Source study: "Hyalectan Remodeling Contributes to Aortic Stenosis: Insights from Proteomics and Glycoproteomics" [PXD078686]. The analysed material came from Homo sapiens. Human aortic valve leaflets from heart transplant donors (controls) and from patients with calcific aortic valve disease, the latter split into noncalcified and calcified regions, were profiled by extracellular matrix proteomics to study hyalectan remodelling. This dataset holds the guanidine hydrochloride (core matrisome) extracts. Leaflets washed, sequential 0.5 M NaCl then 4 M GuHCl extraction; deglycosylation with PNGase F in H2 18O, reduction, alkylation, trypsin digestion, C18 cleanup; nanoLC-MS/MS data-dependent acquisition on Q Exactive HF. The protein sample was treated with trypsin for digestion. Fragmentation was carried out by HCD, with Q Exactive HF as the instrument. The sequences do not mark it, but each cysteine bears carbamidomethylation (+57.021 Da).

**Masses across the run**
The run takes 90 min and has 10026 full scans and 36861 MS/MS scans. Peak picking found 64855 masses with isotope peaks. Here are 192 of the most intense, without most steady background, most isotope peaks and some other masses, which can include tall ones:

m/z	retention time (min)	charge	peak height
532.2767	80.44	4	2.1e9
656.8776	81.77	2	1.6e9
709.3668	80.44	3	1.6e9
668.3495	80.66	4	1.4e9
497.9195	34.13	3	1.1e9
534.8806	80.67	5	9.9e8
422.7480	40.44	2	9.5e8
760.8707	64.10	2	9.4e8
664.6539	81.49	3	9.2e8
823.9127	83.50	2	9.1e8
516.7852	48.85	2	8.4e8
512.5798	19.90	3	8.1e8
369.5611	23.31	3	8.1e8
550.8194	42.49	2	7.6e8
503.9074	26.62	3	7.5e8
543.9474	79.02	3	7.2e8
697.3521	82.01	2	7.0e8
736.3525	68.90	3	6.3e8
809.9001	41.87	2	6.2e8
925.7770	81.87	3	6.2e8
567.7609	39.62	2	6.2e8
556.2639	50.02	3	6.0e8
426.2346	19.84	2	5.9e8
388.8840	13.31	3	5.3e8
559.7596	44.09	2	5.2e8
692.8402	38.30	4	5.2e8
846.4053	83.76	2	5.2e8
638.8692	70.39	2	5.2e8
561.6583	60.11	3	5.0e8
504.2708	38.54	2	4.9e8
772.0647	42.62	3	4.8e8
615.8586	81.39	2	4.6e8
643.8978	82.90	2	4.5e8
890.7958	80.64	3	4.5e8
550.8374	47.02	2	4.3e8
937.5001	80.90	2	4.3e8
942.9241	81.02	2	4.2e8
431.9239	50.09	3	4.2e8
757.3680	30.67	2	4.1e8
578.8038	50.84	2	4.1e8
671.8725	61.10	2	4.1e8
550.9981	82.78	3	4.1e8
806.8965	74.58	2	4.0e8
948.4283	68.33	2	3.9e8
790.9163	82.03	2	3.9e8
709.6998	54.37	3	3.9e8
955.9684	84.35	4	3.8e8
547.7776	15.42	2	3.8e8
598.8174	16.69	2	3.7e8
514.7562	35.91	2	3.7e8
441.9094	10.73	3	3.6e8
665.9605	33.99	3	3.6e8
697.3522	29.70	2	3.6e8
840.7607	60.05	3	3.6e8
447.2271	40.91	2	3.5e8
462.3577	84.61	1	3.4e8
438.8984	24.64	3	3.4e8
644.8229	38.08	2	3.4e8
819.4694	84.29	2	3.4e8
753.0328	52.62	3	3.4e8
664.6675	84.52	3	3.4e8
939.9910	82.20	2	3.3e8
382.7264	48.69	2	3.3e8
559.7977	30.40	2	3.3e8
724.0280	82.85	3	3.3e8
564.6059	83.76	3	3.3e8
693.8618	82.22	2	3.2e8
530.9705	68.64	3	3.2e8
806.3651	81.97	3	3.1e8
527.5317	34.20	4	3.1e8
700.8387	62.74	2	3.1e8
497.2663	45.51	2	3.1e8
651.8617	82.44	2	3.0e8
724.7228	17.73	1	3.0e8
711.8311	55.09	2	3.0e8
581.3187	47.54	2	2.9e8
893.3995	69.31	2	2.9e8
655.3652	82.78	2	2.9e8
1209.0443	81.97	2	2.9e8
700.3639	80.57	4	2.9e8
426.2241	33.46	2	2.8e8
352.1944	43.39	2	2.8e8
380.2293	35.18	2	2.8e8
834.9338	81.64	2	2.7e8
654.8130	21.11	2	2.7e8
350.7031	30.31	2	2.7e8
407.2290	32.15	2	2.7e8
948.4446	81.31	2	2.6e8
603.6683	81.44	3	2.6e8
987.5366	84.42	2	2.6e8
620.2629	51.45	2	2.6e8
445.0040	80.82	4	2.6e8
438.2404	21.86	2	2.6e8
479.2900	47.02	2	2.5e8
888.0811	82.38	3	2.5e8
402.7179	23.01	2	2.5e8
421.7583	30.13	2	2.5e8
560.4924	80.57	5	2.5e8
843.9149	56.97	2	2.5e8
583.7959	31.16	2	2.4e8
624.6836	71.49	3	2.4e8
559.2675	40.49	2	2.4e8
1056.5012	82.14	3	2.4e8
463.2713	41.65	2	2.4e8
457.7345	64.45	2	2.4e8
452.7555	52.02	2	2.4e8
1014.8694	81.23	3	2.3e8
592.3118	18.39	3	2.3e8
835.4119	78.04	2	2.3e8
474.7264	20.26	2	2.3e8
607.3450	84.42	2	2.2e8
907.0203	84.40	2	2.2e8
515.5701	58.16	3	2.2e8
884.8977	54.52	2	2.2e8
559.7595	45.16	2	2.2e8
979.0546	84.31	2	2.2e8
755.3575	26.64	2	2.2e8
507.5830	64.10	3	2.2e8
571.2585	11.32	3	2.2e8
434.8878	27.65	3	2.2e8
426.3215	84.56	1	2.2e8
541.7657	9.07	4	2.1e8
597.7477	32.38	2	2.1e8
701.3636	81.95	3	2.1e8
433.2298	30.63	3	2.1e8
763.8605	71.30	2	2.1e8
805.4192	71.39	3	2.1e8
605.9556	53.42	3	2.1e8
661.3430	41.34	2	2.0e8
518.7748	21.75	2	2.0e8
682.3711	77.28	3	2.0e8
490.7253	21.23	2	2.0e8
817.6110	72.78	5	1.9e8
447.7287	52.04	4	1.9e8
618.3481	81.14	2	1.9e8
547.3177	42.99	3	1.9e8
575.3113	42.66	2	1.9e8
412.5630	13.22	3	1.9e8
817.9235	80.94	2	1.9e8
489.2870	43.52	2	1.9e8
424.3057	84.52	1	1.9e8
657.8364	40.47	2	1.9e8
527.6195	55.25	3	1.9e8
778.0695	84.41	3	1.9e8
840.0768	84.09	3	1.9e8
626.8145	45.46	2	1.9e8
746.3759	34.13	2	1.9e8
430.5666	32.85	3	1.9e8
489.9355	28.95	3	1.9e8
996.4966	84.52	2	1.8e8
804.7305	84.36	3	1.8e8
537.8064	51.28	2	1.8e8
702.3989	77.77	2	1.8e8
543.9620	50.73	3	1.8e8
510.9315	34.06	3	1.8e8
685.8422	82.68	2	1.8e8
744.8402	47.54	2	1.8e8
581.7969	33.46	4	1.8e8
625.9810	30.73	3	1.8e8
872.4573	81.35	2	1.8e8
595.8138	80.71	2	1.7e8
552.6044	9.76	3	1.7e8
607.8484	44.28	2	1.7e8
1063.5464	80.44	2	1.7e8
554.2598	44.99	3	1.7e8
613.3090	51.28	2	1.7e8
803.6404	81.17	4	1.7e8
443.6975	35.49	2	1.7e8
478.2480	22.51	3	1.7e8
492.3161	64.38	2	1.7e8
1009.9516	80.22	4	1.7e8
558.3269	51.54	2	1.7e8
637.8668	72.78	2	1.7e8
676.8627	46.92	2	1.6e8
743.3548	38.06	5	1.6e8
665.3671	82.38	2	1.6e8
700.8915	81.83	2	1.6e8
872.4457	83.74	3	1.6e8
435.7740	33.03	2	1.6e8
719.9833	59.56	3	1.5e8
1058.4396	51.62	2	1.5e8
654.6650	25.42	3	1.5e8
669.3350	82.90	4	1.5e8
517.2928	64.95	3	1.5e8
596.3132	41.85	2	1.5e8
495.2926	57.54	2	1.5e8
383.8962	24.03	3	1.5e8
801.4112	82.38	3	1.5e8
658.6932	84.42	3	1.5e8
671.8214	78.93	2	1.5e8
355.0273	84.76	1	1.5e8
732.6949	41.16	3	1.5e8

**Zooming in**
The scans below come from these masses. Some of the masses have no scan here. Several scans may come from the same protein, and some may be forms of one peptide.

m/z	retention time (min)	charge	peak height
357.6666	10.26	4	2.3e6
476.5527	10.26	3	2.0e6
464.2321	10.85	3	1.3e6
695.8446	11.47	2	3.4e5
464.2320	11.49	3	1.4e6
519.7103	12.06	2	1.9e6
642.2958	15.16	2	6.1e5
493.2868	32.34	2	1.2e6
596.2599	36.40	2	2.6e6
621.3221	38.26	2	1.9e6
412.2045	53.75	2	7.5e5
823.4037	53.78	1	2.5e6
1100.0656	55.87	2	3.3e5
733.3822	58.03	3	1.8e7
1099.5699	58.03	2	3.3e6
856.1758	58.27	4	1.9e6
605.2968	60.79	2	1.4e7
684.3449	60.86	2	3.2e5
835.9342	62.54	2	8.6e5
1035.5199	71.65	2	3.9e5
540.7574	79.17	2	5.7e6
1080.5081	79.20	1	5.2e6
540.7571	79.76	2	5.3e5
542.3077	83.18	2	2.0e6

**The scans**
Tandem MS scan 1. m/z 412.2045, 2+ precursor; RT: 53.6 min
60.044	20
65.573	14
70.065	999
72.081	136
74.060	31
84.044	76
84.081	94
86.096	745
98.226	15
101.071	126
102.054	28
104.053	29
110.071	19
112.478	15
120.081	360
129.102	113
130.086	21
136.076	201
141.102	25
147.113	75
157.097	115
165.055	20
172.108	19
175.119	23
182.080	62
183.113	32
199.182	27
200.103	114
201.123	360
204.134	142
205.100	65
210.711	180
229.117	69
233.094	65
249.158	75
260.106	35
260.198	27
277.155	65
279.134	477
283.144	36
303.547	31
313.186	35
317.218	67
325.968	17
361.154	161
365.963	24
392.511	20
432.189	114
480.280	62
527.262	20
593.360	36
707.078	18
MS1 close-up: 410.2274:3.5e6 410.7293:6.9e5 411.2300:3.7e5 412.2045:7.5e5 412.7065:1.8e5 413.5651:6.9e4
Ions assigned: y1 +Y 182.080; y2 +P 279.134; b2 +TM 233.094; b3 +Q 361.154; b4 +A 432.189; b5-H2O 527.262; a1 74.060; a2 205.100; int(QA-CO) 172.108; int(QA) 200.103; int(MQ) 260.106; int(QAL) 313.186; Imm-P 70.065; Imm-Q-NH3 84.044; Imm-L/I 86.096; Imm-Q 101.071; Imm-M 104.053; Imm-Y 136.076
Peptide candidates:
#1 TMQALPY	fairly high, 95%

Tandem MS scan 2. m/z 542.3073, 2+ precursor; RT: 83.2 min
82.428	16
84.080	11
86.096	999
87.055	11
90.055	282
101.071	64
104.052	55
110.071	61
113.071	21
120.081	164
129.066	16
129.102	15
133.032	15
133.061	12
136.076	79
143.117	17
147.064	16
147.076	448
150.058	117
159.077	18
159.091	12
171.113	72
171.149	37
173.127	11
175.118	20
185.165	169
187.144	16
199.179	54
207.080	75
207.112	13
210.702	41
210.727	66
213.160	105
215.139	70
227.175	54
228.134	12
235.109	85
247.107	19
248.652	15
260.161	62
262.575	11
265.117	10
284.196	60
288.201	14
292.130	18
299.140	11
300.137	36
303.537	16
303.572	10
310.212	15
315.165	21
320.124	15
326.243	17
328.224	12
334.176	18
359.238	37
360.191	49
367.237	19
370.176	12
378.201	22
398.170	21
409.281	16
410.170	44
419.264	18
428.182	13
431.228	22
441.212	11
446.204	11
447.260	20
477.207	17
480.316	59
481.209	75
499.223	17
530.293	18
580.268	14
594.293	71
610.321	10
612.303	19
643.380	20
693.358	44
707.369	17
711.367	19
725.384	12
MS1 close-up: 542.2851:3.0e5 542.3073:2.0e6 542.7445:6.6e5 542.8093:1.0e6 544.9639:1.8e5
Ions assigned: y1 +A 90.055; y2 +G 147.076; y3 +I 260.161; b2 +LV 213.160; b3 +A 284.196; b4 +Y 447.260; b5 +Y 610.321; b6 +T 711.367; y2-H2O 129.066; b6-H2O 693.358; a2 185.165; a4 419.264; int(VA-CO) 143.117; int(VA) 171.113; int(TL-CO) 187.144; int(LI-CO) 199.179; int(AY-CO) 207.112; int(TL) 215.139; int(LI) 227.175; int(AY) 235.109; int(YT-H2O) 247.107; int(YT) 265.117; int(TLI-H2O) 310.212; int(TLI) 328.224; int(VAY) 334.176; int(YTL-H2O) 360.191; int(YTL) 378.201; int(AYY) 398.170; int(YYT-H2O) 410.170; int(YYT) 428.182; Imm-L/I 86.096; Imm-Y 136.076
Peptide candidates:
#1 LVAYYTLIGA	high, 99%

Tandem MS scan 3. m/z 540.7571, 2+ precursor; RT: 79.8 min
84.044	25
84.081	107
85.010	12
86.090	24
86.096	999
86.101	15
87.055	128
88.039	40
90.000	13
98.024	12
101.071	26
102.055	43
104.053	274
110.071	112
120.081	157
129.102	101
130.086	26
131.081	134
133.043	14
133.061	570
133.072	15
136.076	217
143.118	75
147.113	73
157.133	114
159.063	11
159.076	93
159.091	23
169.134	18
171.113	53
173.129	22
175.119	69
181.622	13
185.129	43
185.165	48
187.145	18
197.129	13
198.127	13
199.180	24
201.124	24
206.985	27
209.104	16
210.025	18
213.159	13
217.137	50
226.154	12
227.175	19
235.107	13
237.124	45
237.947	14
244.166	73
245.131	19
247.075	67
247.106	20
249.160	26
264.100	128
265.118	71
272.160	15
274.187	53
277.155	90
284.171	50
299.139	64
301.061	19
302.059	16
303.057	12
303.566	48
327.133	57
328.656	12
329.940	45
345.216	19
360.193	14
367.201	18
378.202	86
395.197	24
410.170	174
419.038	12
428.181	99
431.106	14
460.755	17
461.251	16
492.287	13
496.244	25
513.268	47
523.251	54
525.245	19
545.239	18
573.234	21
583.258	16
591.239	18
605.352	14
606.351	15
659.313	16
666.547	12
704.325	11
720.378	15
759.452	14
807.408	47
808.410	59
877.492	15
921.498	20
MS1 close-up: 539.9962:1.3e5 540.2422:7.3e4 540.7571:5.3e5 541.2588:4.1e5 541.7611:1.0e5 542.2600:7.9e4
Ions assigned: y1 +N 133.061; y2 +M 264.100; b2 +YY 327.133; b3 +T 428.181; b4 +Y 591.239; b5 +L 704.325; y2-NH3 247.075; b3-H2O 410.170; b4-H2O 573.234; a2 299.139; int(LI-CO) 199.180; int(IM-CO) 217.137; int(LI) 227.175; int(YT-CO) 237.124; int(IM) 245.131; int(YT-H2O) 247.106; int(YL-CO) 249.160; int(YT) 265.118; int(YL) 277.155; int(TYL-H2O) 360.193; int(TYL) 378.202; Imm-L/I 86.096; Imm-N 87.055; Imm-M 104.053; Imm-Y 136.076
Peptide candidates:
#1 YYTYLIMN	high, 98%

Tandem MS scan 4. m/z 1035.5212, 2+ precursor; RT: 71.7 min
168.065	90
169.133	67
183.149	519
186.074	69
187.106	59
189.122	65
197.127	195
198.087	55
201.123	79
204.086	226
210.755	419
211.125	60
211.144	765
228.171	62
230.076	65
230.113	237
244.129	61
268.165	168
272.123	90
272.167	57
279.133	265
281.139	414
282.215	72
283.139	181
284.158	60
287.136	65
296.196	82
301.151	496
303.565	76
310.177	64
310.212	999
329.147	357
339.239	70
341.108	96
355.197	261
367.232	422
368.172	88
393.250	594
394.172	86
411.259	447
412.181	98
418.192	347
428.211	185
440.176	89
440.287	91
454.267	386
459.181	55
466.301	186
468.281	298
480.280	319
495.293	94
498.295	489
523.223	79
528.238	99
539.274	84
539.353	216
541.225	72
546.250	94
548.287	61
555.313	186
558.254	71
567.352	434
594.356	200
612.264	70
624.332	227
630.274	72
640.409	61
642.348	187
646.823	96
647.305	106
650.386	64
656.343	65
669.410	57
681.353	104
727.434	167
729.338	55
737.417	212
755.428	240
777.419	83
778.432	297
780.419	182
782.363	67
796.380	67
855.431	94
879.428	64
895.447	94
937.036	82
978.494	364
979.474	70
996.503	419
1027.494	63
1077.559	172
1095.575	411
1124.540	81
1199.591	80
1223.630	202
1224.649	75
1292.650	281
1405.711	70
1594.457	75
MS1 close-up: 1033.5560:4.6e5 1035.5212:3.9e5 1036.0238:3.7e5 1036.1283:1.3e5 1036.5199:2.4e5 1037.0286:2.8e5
Ions assigned: y2 +VA 189.122; y5 +GDG 418.192; y6 +Q 546.250; y7 +T 647.305; b2 +VP 197.127; b3 +V 296.196; b4 +A 367.232; b5 +V 466.301; b6 +Q 594.356; b8 +GE 780.419; b9 +D 895.447; b10 +T 996.503; b11 +V 1095.575; b12 +Q 1223.630; y6-H2O 528.238; y7-NH3 630.274; b10-H2O 978.494; b10-NH3 979.474; b11-H2O 1077.559; b13-H2O 1292.650; b14-H2O 1405.711; a2 169.133; a4 339.239; int(GDG) 230.076; int(PVA) 268.165; int(DGV) 272.123; int(TQG) 287.136; int(GDGV) 329.147; int(PVAVQ) 495.293
Peptide candidates:
#1 VPVAVQGEDTVQSLTQGDGVA	high, 99%

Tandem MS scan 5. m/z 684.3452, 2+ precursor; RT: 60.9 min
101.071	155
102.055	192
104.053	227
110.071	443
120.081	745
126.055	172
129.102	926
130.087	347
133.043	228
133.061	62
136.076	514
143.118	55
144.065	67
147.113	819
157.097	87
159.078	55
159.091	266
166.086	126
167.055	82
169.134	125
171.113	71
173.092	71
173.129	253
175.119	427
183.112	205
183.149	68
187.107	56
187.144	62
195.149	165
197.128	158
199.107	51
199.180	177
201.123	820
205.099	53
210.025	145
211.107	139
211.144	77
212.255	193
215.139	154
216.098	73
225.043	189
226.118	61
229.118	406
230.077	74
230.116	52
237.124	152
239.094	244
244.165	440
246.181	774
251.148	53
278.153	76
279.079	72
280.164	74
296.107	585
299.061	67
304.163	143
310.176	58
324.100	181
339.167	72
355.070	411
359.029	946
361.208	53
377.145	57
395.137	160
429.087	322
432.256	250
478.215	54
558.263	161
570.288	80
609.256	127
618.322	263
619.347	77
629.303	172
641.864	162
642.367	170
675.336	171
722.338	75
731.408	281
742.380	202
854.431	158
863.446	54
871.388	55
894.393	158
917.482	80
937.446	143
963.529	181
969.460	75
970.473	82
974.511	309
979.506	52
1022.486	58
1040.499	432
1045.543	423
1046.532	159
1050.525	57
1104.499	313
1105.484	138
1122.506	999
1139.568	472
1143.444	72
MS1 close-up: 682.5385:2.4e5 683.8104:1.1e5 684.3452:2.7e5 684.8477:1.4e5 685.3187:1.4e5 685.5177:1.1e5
Ions assigned: y1 +K 147.113; y2 +V 246.181; y3 +D 361.208; y8 969.460; y9 +A 1040.499; y10 +V 1139.568; y10^2+ 570.288; b2 +EV 229.118; b7 722.338; b10 +WVD 1122.506; y1-H2O 129.102; y1-NH3 130.087; y9-H2O 1022.486; b2-H2O 211.107; b3-H2O 310.176; b10-H2O 1104.499; a1 102.055; a2 201.123; prec-H2O^2+ 675.336; Imm-W 159.091
Peptide candidates:
#1 EVVADSVWVDVK plus a sodium ion in place of a proton (+21.982 Da), site not determined	fairly high, 90%

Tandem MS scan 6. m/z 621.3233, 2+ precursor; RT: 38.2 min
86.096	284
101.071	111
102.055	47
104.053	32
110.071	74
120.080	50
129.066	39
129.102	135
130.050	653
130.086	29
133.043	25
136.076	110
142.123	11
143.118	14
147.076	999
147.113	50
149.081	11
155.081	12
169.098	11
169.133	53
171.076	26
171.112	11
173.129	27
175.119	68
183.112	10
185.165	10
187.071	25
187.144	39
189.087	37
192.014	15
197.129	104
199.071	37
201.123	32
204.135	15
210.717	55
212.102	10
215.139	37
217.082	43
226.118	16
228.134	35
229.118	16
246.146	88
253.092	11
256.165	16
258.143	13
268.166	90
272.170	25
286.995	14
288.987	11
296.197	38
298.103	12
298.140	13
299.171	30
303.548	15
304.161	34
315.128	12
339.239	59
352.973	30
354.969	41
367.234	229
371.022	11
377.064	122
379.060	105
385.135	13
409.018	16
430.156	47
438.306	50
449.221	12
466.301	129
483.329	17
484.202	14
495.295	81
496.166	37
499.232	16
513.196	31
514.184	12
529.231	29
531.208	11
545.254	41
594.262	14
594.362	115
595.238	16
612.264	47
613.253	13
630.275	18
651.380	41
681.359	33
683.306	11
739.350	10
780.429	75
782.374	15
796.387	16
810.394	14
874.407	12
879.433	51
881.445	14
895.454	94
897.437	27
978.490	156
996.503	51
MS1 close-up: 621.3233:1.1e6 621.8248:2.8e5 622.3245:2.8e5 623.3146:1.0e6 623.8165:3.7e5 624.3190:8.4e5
Compared with scan 4, the neutral mass is about 828.40 Da lighter. The peaks in common include that scan's b2, b3, b4, b5, b6, b8, b9 and b10.
Ions assigned: y1 +Q 147.076; y2 +V 246.146; b2 +VP 197.129; b3 +V 296.197; b4 +A 367.234; b5 +V 466.301; b6 +Q 594.362; b7 +G 651.380; b8 +E 780.429; b9 +D 895.454; b10 +T 996.503; y1-H2O 129.066; y1-NH3 130.050; y2-H2O 228.134; y2-NH3 229.118; y6-H2O 630.275; b10-H2O 978.490; a2 169.133; a4 339.239; a5 438.306; int(VA-CO) 143.118; int(VA) 171.112; int(TV-CO) 173.129; int(TV-H2O) 183.112; int(GE) 187.071; int(DT-CO) 189.087; int(DT-H2O) 199.071; int(TV) 201.123; int(DT) 217.082; int(PVA) 268.166; int(AVQ) 299.171; int(QGE) 315.128; int(QGED) 430.156; int(PVAVQ) 495.295; Imm-Q 101.071; Imm-E 102.055
Peptide candidates:
#1 VPVAVQGEDTVQ	high, 99%

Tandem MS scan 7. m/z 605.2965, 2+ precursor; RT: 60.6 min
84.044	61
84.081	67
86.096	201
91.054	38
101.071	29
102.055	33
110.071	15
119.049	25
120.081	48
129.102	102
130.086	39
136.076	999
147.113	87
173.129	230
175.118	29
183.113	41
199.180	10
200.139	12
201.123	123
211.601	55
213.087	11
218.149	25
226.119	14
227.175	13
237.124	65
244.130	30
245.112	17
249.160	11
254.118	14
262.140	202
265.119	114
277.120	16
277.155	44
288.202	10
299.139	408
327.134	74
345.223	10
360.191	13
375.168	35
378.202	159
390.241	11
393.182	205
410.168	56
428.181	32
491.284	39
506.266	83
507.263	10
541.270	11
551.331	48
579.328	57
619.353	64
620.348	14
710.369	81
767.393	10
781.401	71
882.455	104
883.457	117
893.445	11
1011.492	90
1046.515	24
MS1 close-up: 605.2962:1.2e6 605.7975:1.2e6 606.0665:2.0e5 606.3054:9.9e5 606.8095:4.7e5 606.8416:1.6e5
Compared with scan 3, the neutral mass is about 129.08 Da heavier. Shared peaks include scan 3's b2 and b3. Shifted by that mass: that scan's y1 to 262.140 (y2 here), y2 to 393.182 (y3 here).
Ions assigned: y1 +K 147.113; y2 +N(deam) 262.140; y3 +M 393.182; y4 +I 506.266; y5 +L 619.353; y7 +TY 883.457; y8 +Y 1046.515; b2 +YY 327.134; b3 +T 428.181; y1-H2O 129.102; y1-NH3 130.086; y2-H2O 244.130; y2-NH3 245.112; y3-H2O 375.168; b3-H2O 410.168; a2 299.139; int(LI-CO) 199.180; int(LI) 227.175; int(YT-CO) 237.124; int(YL-CO) 249.160; int(YT) 265.119; int(YL) 277.155; int(TYL-H2O) 360.191; int(TYL) 378.202; int(YLI) 390.241; int(TYLI) 491.284; Imm-K-NH3 84.081; Imm-L/I 86.096; Imm-Y 136.076
Peptide candidates:
#1 YYTYLIMN(deam)K	high, 99%

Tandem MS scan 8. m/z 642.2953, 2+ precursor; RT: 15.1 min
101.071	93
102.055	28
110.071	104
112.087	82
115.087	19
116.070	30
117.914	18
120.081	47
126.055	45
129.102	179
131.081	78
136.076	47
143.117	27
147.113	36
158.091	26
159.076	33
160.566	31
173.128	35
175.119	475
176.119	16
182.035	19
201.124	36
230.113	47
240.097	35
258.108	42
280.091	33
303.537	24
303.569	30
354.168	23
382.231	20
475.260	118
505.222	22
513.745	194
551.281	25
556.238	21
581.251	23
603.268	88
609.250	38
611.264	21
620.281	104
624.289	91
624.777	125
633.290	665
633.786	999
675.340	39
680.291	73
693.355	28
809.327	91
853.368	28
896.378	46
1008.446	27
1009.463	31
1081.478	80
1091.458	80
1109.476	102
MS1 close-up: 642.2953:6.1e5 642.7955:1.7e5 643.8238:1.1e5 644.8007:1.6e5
Ions assigned: y1 +R 175.119; y4 +QAT 475.260; y6 +AE 675.340; y9^2+ +LSE(na) 513.745; b2 +QE 258.108; b5 +LSE(na) 609.250; b6 +A 680.291; b7 +E 809.327; b10 +QAT 1109.476; y1-NH3 158.091; y8-NH3 896.378; y9-NH3 1009.463; b2-H2O 240.097; b3-NH3 354.168; b10-H2O 1091.458; a1 101.071; a2 230.113; a5 581.251; a10 1081.478; prec-H2O^2+ 633.290; prec-NH3^2+ 633.786; int(LS-CO) 173.128; int(LS) 201.124; Imm-E 102.055; Imm-R-NH3 112.087
Peptide candidates:
#1 QELSEAEQATR + a sodium ion in place of a proton (+21.982 Da) (site open)	fairly high, 90%

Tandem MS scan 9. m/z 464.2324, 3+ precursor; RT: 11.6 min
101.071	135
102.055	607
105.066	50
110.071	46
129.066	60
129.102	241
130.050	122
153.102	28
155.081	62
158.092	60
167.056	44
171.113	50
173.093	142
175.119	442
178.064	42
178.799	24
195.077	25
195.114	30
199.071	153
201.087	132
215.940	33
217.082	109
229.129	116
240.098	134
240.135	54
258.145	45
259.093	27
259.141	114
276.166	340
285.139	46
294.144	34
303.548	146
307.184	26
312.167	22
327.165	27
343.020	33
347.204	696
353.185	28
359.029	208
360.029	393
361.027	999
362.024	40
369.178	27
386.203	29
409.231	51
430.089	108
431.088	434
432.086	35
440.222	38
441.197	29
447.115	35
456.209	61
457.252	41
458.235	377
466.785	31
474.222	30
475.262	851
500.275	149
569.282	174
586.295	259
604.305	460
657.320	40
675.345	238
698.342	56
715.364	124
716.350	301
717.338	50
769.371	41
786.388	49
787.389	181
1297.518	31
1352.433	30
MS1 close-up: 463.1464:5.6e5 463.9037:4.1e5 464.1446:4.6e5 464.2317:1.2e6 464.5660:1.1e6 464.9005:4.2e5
Compared with scan 8, this peptide measures about 107.10 Da heavier. The peaks in common include that scan's y1, y4 and y6. Shifted by that mass: that scan's b5 to 716.350 (b6 here), b6 to 787.389 (b7 here).
Ions assigned: y1 +R 175.119; y2 +T 276.166; y3 +A 347.204; y4 +Q 475.262; y5 +E 604.305; y6 +A 675.345; b2 +KQ(deam) 258.145; b4 +EL 500.275; b6 +SE 716.350; b7 +A 787.389; y1-NH3 158.092; y2-NH3 259.141; y4-H2O 457.252; y4-H2O^2+ 229.129; y5-H2O 586.295; y5-NH3^2+ 294.144; y7-H2O 786.388; b2-H2O 240.135; b3-H2O 369.178; b6-H2O 698.342; b7-H2O 769.371; prec-H2O^3+ 458.235; int(AT-H2O) 155.081; int(AT) 173.093; int(SE-H2O) 199.071; int(EA) 201.087; int(SE) 217.082; int(Q(deam)E) 259.093; Imm-Q 101.071; Imm-E 102.055
Peptide candidates:
#1 KQ(deam)ELSEAEQATR	fairly high, 95%

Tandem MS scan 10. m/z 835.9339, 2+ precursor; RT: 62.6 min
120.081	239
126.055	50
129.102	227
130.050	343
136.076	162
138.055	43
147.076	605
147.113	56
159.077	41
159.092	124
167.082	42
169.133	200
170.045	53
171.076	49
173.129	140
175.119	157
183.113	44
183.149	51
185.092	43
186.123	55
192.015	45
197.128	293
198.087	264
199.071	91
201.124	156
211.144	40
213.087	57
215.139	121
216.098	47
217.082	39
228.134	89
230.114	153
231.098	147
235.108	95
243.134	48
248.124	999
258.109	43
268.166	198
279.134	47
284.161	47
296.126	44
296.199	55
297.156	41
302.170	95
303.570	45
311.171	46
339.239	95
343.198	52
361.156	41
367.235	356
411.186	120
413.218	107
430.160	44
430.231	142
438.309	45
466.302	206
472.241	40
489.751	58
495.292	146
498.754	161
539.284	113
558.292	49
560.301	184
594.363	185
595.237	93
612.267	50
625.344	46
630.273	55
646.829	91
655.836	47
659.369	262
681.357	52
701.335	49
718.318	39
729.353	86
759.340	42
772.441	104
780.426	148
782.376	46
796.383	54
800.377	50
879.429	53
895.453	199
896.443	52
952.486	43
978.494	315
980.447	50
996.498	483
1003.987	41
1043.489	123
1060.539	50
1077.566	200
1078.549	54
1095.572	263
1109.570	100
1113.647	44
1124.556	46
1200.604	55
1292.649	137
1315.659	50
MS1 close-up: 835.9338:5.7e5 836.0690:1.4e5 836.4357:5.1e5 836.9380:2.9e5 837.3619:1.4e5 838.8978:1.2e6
Against scan 4, the neutral mass is about 399.17 Da lighter. Recurring here: that scan's b3, b4, b5, b6, b8, b9, b10 and b11. Shifted by that mass: scan 4's y6 to 147.076 (y1 here), y7 to 248.124 (y2 here).
Ions assigned: y1 +Q 147.076; y2 +T 248.124; b2 +VP 197.128; b3 +V 296.199; b4 +A 367.235; b5 +V 466.302; b6 +Q 594.363; b8 +GE 780.426; b9 +D 895.453; b10 +T 996.498; b11 +V 1095.572; y1-NH3 130.050; y2-H2O 230.114; y2-NH3 231.098; y3-H2O 343.198; y4-H2O 430.231; y5-H2O 558.292; b10-H2O 978.494; b11-H2O 1077.566; b11-NH3 1078.549; b13-H2O 1292.649; a2 169.133; a4 339.239; a5 438.309; int(TV-CO) 173.129; int(TV-H2O) 183.113; int(QS-H2O) 198.087; int(DT-H2O) 199.071; int(TV) 201.124; int(LT) 215.139; int(QS) 216.098; int(DT) 217.082; int(VQ) 228.134; int(PVA) 268.166; int(SLT-H2O) 284.161; int(SLT) 302.170; int(QGED) 430.160; int(PVAVQ) 495.292
Peptide candidates:
#1 VPVAVQGEDTVQSLTQ	high, 99%

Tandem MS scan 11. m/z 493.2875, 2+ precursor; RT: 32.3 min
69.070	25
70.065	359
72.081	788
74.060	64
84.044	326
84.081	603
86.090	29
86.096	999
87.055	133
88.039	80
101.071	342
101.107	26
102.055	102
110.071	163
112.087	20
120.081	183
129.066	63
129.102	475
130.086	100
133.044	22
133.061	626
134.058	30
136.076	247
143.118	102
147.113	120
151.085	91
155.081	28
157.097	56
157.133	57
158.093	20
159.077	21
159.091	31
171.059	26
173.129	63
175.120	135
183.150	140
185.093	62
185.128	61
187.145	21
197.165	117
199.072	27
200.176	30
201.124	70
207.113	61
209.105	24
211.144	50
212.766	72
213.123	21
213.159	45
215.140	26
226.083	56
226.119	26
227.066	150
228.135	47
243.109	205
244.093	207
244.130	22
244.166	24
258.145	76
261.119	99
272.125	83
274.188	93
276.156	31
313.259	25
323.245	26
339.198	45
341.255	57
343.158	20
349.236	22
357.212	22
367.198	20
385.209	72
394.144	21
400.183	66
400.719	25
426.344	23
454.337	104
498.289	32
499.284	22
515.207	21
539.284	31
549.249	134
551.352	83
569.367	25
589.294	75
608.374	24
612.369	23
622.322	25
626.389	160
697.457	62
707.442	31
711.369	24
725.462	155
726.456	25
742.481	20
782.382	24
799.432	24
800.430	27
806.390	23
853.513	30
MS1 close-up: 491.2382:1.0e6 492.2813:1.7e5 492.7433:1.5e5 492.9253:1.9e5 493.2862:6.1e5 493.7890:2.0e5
Ions assigned: y1 +N 133.061; y2 +Q 261.119; b3 +KVL 341.255; b4 +L 454.337; b5 +D 569.367; b6 +G 626.389; b7 +V 725.462; b8 +Q 853.513; y2-H2O 243.109; y2-NH3 244.093; y3-NH3 343.158; y4-NH3 400.183; y5-NH3 515.207; b2-NH3 211.144; b3-H2O 323.245; b5-H2O 551.352; b6-H2O 608.374; b7-H2O 707.442; a1 101.107; a2 200.176; a3 313.259; a4 426.344; a7 697.457; int(DGV) 272.125; int(LDGV) 385.209; Imm-V 72.081; Imm-Q-NH3 84.044; Imm-K-NH3 84.081; Imm-L/I 86.096; Imm-N 87.055; Imm-D 88.039; Imm-Q 101.071
Peptide candidates:
#1 KVLLDGVQN	high, 99%

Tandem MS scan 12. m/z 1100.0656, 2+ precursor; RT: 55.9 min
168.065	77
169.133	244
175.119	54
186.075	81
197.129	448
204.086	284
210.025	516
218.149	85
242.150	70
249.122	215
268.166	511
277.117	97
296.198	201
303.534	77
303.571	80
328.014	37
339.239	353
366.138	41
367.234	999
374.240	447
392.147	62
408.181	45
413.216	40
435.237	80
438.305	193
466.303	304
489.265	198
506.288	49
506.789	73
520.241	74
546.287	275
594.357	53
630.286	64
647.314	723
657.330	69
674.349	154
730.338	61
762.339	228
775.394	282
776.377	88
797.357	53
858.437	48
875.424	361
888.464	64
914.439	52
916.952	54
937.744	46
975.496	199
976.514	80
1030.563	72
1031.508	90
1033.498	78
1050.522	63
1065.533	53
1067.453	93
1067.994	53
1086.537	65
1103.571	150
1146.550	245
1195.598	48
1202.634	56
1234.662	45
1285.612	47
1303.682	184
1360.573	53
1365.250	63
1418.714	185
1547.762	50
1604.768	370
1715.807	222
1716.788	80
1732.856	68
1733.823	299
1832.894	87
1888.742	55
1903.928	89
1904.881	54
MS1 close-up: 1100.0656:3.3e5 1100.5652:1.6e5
Against scan 4, this peptide measures about 129.09 Da heavier. Recurring here: scan 4's b2, b3, b4 and b5.
Ions assigned: y2 +AK 218.149; y4 +GV 374.240; y5 +D 489.265; y6 +G 546.287; y7 +Q 674.349; y8 +T 775.394; y9 +L 888.464; y10 +S 975.496; y11 +Q 1103.571; y12 +V 1202.634; y13 +T 1303.682; y14 +D 1418.714; y15 +E 1547.762; y16 +G 1604.768; y17 +Q(deam) 1733.823; y18 +V 1832.894; y18^2+ 916.952; y19 +A 1903.928; y21^2+ +PV 1050.522; b2 +VP 197.129; b3 +V 296.198; b4 +A 367.234; b5 +V 466.303; y7-NH3 657.330; y11-NH3 1086.537; y17-H2O 1715.807; y17-NH3 1716.788; a2 169.133; a4 339.239; a5 438.305; int(PVA) 268.166
Peptide candidates:
#1 VPVAVQ(deam)GEDTVQSLTQGDGVAK	fairly high, 95%

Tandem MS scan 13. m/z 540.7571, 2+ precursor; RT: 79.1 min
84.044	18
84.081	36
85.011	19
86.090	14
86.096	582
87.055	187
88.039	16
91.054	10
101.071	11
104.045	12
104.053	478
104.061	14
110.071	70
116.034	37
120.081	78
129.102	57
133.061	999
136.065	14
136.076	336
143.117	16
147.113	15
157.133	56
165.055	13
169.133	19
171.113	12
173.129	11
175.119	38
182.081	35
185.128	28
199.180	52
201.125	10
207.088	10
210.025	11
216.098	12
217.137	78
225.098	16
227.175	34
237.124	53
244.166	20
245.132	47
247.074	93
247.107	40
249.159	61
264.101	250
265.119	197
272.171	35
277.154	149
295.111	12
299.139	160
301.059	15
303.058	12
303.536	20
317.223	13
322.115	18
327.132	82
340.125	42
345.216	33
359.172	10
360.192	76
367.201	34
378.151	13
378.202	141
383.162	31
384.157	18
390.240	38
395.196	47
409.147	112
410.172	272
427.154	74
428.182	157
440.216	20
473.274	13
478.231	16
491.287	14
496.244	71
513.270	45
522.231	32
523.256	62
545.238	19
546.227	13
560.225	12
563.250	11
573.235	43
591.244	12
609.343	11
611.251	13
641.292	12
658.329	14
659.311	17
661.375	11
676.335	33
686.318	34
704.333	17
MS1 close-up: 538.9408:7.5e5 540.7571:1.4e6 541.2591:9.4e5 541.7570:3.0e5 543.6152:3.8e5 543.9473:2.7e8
Same precursor as scan 3. The peaks in common include that scan's b2, b3, b4, b5, y1 and y2.
Ions assigned: y1 +N 133.061; y2 +M 264.101; b2 +YY 327.132; b3 +T 428.182; b4 +Y 591.244; b5 +L 704.333; y1-NH3 116.034; y2-NH3 247.074; y3-H2O 359.172; b3-H2O 410.172; b4-H2O 573.235; b5-H2O 686.318; a2 299.139; a4 563.250; a5 676.335; int(LI-CO) 199.180; int(IM-CO) 217.137; int(LI) 227.175; int(YT-CO) 237.124; int(IM) 245.132; int(YT-H2O) 247.107; int(YL-CO) 249.159; int(YT) 265.119; int(YL) 277.154; int(TYL-H2O) 360.192; int(TYL) 378.202; int(YLI) 390.240; int(TYLI) 491.287; Imm-L/I 86.096; Imm-N 87.055; Imm-M 104.053; Imm-Y 136.076
Peptide candidates:
#1 YYTYLIMN	high, 98%

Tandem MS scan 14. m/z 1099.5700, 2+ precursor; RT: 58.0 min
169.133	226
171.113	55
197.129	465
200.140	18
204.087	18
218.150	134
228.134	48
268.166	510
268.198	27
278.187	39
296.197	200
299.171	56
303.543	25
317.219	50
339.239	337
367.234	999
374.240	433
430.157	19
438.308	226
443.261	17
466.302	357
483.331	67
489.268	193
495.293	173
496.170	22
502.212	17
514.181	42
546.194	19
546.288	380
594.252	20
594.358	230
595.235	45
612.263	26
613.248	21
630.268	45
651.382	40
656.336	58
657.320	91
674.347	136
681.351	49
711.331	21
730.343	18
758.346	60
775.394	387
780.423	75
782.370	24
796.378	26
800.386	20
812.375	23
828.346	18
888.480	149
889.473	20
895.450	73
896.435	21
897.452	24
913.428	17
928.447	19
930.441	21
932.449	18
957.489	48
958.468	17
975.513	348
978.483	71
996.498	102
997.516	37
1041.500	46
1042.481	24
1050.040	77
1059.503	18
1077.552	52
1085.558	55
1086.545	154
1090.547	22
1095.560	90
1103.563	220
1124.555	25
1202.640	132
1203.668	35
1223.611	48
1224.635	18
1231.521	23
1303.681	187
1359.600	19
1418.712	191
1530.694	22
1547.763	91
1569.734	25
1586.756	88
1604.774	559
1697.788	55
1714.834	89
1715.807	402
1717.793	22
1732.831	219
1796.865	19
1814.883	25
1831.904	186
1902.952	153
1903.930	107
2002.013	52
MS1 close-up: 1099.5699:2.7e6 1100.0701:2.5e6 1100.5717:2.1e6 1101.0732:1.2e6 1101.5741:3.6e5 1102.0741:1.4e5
Relative to scan 12, this peptide measures about 0.99 Da lighter. The peaks in common include scan 12's y9, y10, y11, y12, y13, y14, y15 and y16. Moved by the same mass, divided by the ion's charge: scan 12's y17 to 1732.831, y18 to 1831.904, y19 to 1902.952, y21^2+ to 1050.040.
Ions assigned: y2 +AK 218.150; y3 +V 317.219; y4 +G 374.240; y5 +D 489.268; y6 +G 546.288; y7 +Q 674.347; y8 +T 775.394; y9 +L 888.480; y10 +S 975.513; y11 +Q 1103.563; y12 +V 1202.640; y13 +T 1303.681; y14 +D 1418.712; y15 +E 1547.763; y16 +G 1604.774; y17 +Q 1732.831; y18 +V 1831.904; y19 +A 1902.952; y20 +V 2002.013; y21^2+ +P 1050.040; b2 +VP 197.129; b3 +V 296.197; b4 +A 367.234; b5 +V 466.302; b6 +Q 594.358; b7 +G 651.382; b8 +E 780.423; b9 +D 895.450; b10 +T 996.498; b11 +V 1095.560; b12 +Q 1223.611; y2-H2O 200.140; y7-H2O 656.336; y7-NH3 657.320; y10-H2O 957.489; y11-H2O 1085.558; y11-NH3 1086.545; y16-H2O 1586.756; y17-H2O 1714.834; y17-NH3 1715.807; y18-NH3 1814.883; b3-H2O 278.187; b10-H2O 978.483; b11-H2O 1077.552; a2 169.133; a3 268.198; a4 339.239; a5 438.308; int(VA) 171.113; int(VQ) 228.134; int(PVA) 268.166; int(AVQ) 299.171; int(QGED) 430.157; int(PVAVQ) 495.293
Peptide candidates:
#1 VPVAVQGEDTVQSLTQGDGVAK	high, 99%

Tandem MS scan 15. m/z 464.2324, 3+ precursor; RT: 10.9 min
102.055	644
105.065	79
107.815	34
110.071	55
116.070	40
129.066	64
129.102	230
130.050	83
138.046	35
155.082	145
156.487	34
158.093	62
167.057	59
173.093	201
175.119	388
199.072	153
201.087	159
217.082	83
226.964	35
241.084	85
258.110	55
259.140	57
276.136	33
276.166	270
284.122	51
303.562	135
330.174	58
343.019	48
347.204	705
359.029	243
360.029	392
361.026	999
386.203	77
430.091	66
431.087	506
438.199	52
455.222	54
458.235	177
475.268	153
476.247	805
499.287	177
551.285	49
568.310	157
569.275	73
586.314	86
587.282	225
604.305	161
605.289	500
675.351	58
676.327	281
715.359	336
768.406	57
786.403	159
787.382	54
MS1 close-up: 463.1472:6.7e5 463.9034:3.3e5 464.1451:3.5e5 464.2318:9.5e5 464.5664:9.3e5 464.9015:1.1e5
The same precursor as scan 9. A modification may sit on another residue here, which would move the fragments between the two sites. The peaks in common include that scan's y1, y2 and y3.
Ions assigned: y1 +R 175.119; y2 +T 276.166; y3 +A 347.204; y4 +Q(deam) 476.247; y5 +E 605.289; y6 +A 676.327; b3 +KQE 386.203; b4 +L 499.287; b5 +S 586.314; b6 +E 715.359; b7 +A 786.403; y1-NH3 158.093; y2-NH3 259.140; y3-NH3 330.174; y4-H2O 458.235; y5-H2O 587.282; b5-H2O 568.310; int(AT-H2O) 155.082; int(AT) 173.093; int(SE-H2O) 199.072; int(EA) 201.087; int(SE) 217.082; int(QE) 258.110; Imm-E 102.055
Peptide candidates:
#1 KQELSEAEQ(deam)ATR	high, 99%

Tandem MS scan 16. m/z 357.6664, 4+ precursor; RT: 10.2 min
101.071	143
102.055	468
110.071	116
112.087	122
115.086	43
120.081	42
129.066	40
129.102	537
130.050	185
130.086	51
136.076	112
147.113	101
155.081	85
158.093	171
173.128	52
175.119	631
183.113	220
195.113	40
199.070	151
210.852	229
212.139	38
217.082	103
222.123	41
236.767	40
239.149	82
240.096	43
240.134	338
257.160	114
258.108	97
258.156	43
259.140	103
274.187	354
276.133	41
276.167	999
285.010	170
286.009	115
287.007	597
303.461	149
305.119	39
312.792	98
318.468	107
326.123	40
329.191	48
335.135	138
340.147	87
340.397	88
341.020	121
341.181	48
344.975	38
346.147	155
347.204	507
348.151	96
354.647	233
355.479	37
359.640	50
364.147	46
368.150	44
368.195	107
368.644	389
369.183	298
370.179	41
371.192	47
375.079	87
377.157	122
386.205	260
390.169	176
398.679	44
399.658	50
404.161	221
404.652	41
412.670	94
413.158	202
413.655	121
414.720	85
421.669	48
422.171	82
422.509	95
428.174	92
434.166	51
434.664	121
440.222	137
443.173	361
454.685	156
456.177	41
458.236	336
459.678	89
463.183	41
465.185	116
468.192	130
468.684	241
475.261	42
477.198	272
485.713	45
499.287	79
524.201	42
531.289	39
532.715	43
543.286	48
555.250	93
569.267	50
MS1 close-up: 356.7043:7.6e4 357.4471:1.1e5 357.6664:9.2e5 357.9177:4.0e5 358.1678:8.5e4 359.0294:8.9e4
Relative to scan 9, the neutral mass is about 36.96 Da heavier. Recurring here: that scan's y1, y2, y3 and y4.
Ions assigned: y1 +R 175.119; y2 +T 276.167; y3 +A 347.204; y4 +Q 475.261; y7^2+ +E(ca)AE 421.669; y8^2+ +S 465.185; b2 +KQ 257.160; b3 +E 386.205; b4 +L 499.287; b6^2+ +SE(ca) 377.157; b8^2+ +AE 477.198; y1-NH3 158.093; y2-H2O 258.156; y2-NH3 259.140; y3-H2O 329.191; y4-NH3 458.236; y7-NH3^2+ 413.158; y8-H2O^2+ 456.177; b2-H2O 239.149; b2-NH3 240.134; b2-H2O^2+ 120.081; b3-H2O 368.195; b6-H2O^2+ 368.150; b6-NH3^2+ 368.644; b7-NH3^2+ 404.161; b8-H2O^2+ 468.192; b8-NH3^2+ 468.684; b9-NH3^2+ 532.715; int(QE-H2O) 240.096; int(QE) 258.108; int(QEL) 371.192; Imm-Q 101.071; Imm-E 102.055; Imm-R-NH3 112.087
Peptide candidates:
#1 KQELSEAEQATR, carrying a calcium ion in place of two protons (+37.947 Da) at an undetermined site	fairly high, 90%

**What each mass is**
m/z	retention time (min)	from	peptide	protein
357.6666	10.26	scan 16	KQELSEAEQATR plus a calcium ion in place of two protons (+37.947 Da), site not determined	C3
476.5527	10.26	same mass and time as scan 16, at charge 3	KQELSEAEQATR with a calcium ion in place of two protons (+37.947 Da); the site is not settled	C3
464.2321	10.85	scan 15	KQELSEAEQ(deam)ATR	C3
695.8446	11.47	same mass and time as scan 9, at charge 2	KQ(deam)ELSEAEQATR	C3
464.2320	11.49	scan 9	KQ(deam)ELSEAEQATR	C3
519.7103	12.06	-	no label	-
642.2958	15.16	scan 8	QELSEAEQATR plus a sodium ion in place of a proton (+21.982 Da), site not determined	C3
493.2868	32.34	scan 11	KVLLDGVQN	C3
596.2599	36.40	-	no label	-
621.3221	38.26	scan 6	VPVAVQGEDTVQ	C3
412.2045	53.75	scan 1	TMQALPY	C3
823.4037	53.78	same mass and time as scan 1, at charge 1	TMQALPY	C3
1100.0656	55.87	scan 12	VPVAVQ(deam)GEDTVQSLTQGDGVAK	C3
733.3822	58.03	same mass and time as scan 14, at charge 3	VPVAVQGEDTVQSLTQGDGVAK	C3
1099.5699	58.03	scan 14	VPVAVQGEDTVQSLTQGDGVAK	C3
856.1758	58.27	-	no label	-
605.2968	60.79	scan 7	YYTYLIMN(deam)K	C3
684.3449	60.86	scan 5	EVVADSVWVDVK with a sodium ion in place of a proton (+21.982 Da) (unlocalised)	C3
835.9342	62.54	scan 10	VPVAVQGEDTVQSLTQ	C3
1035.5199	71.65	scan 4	VPVAVQGEDTVQSLTQGDGVA	C3
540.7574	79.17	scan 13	YYTYLIMN	C3
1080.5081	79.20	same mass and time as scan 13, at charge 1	YYTYLIMN	C3
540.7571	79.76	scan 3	YYTYLIMN	C3
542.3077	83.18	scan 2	LVAYYTLIGA	C3

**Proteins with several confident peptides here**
- Scans 1, 2, 3, 4, 5, 6, 7, 8, 9, 10, 11, 12, 13, 14, 15 and 16: 12 peptides of Complement C3 (C3, P01024). These scans cover residues 305-313, 387-408, 428-446, 489-497, 531-540 and 545-556 of its 1663 residues.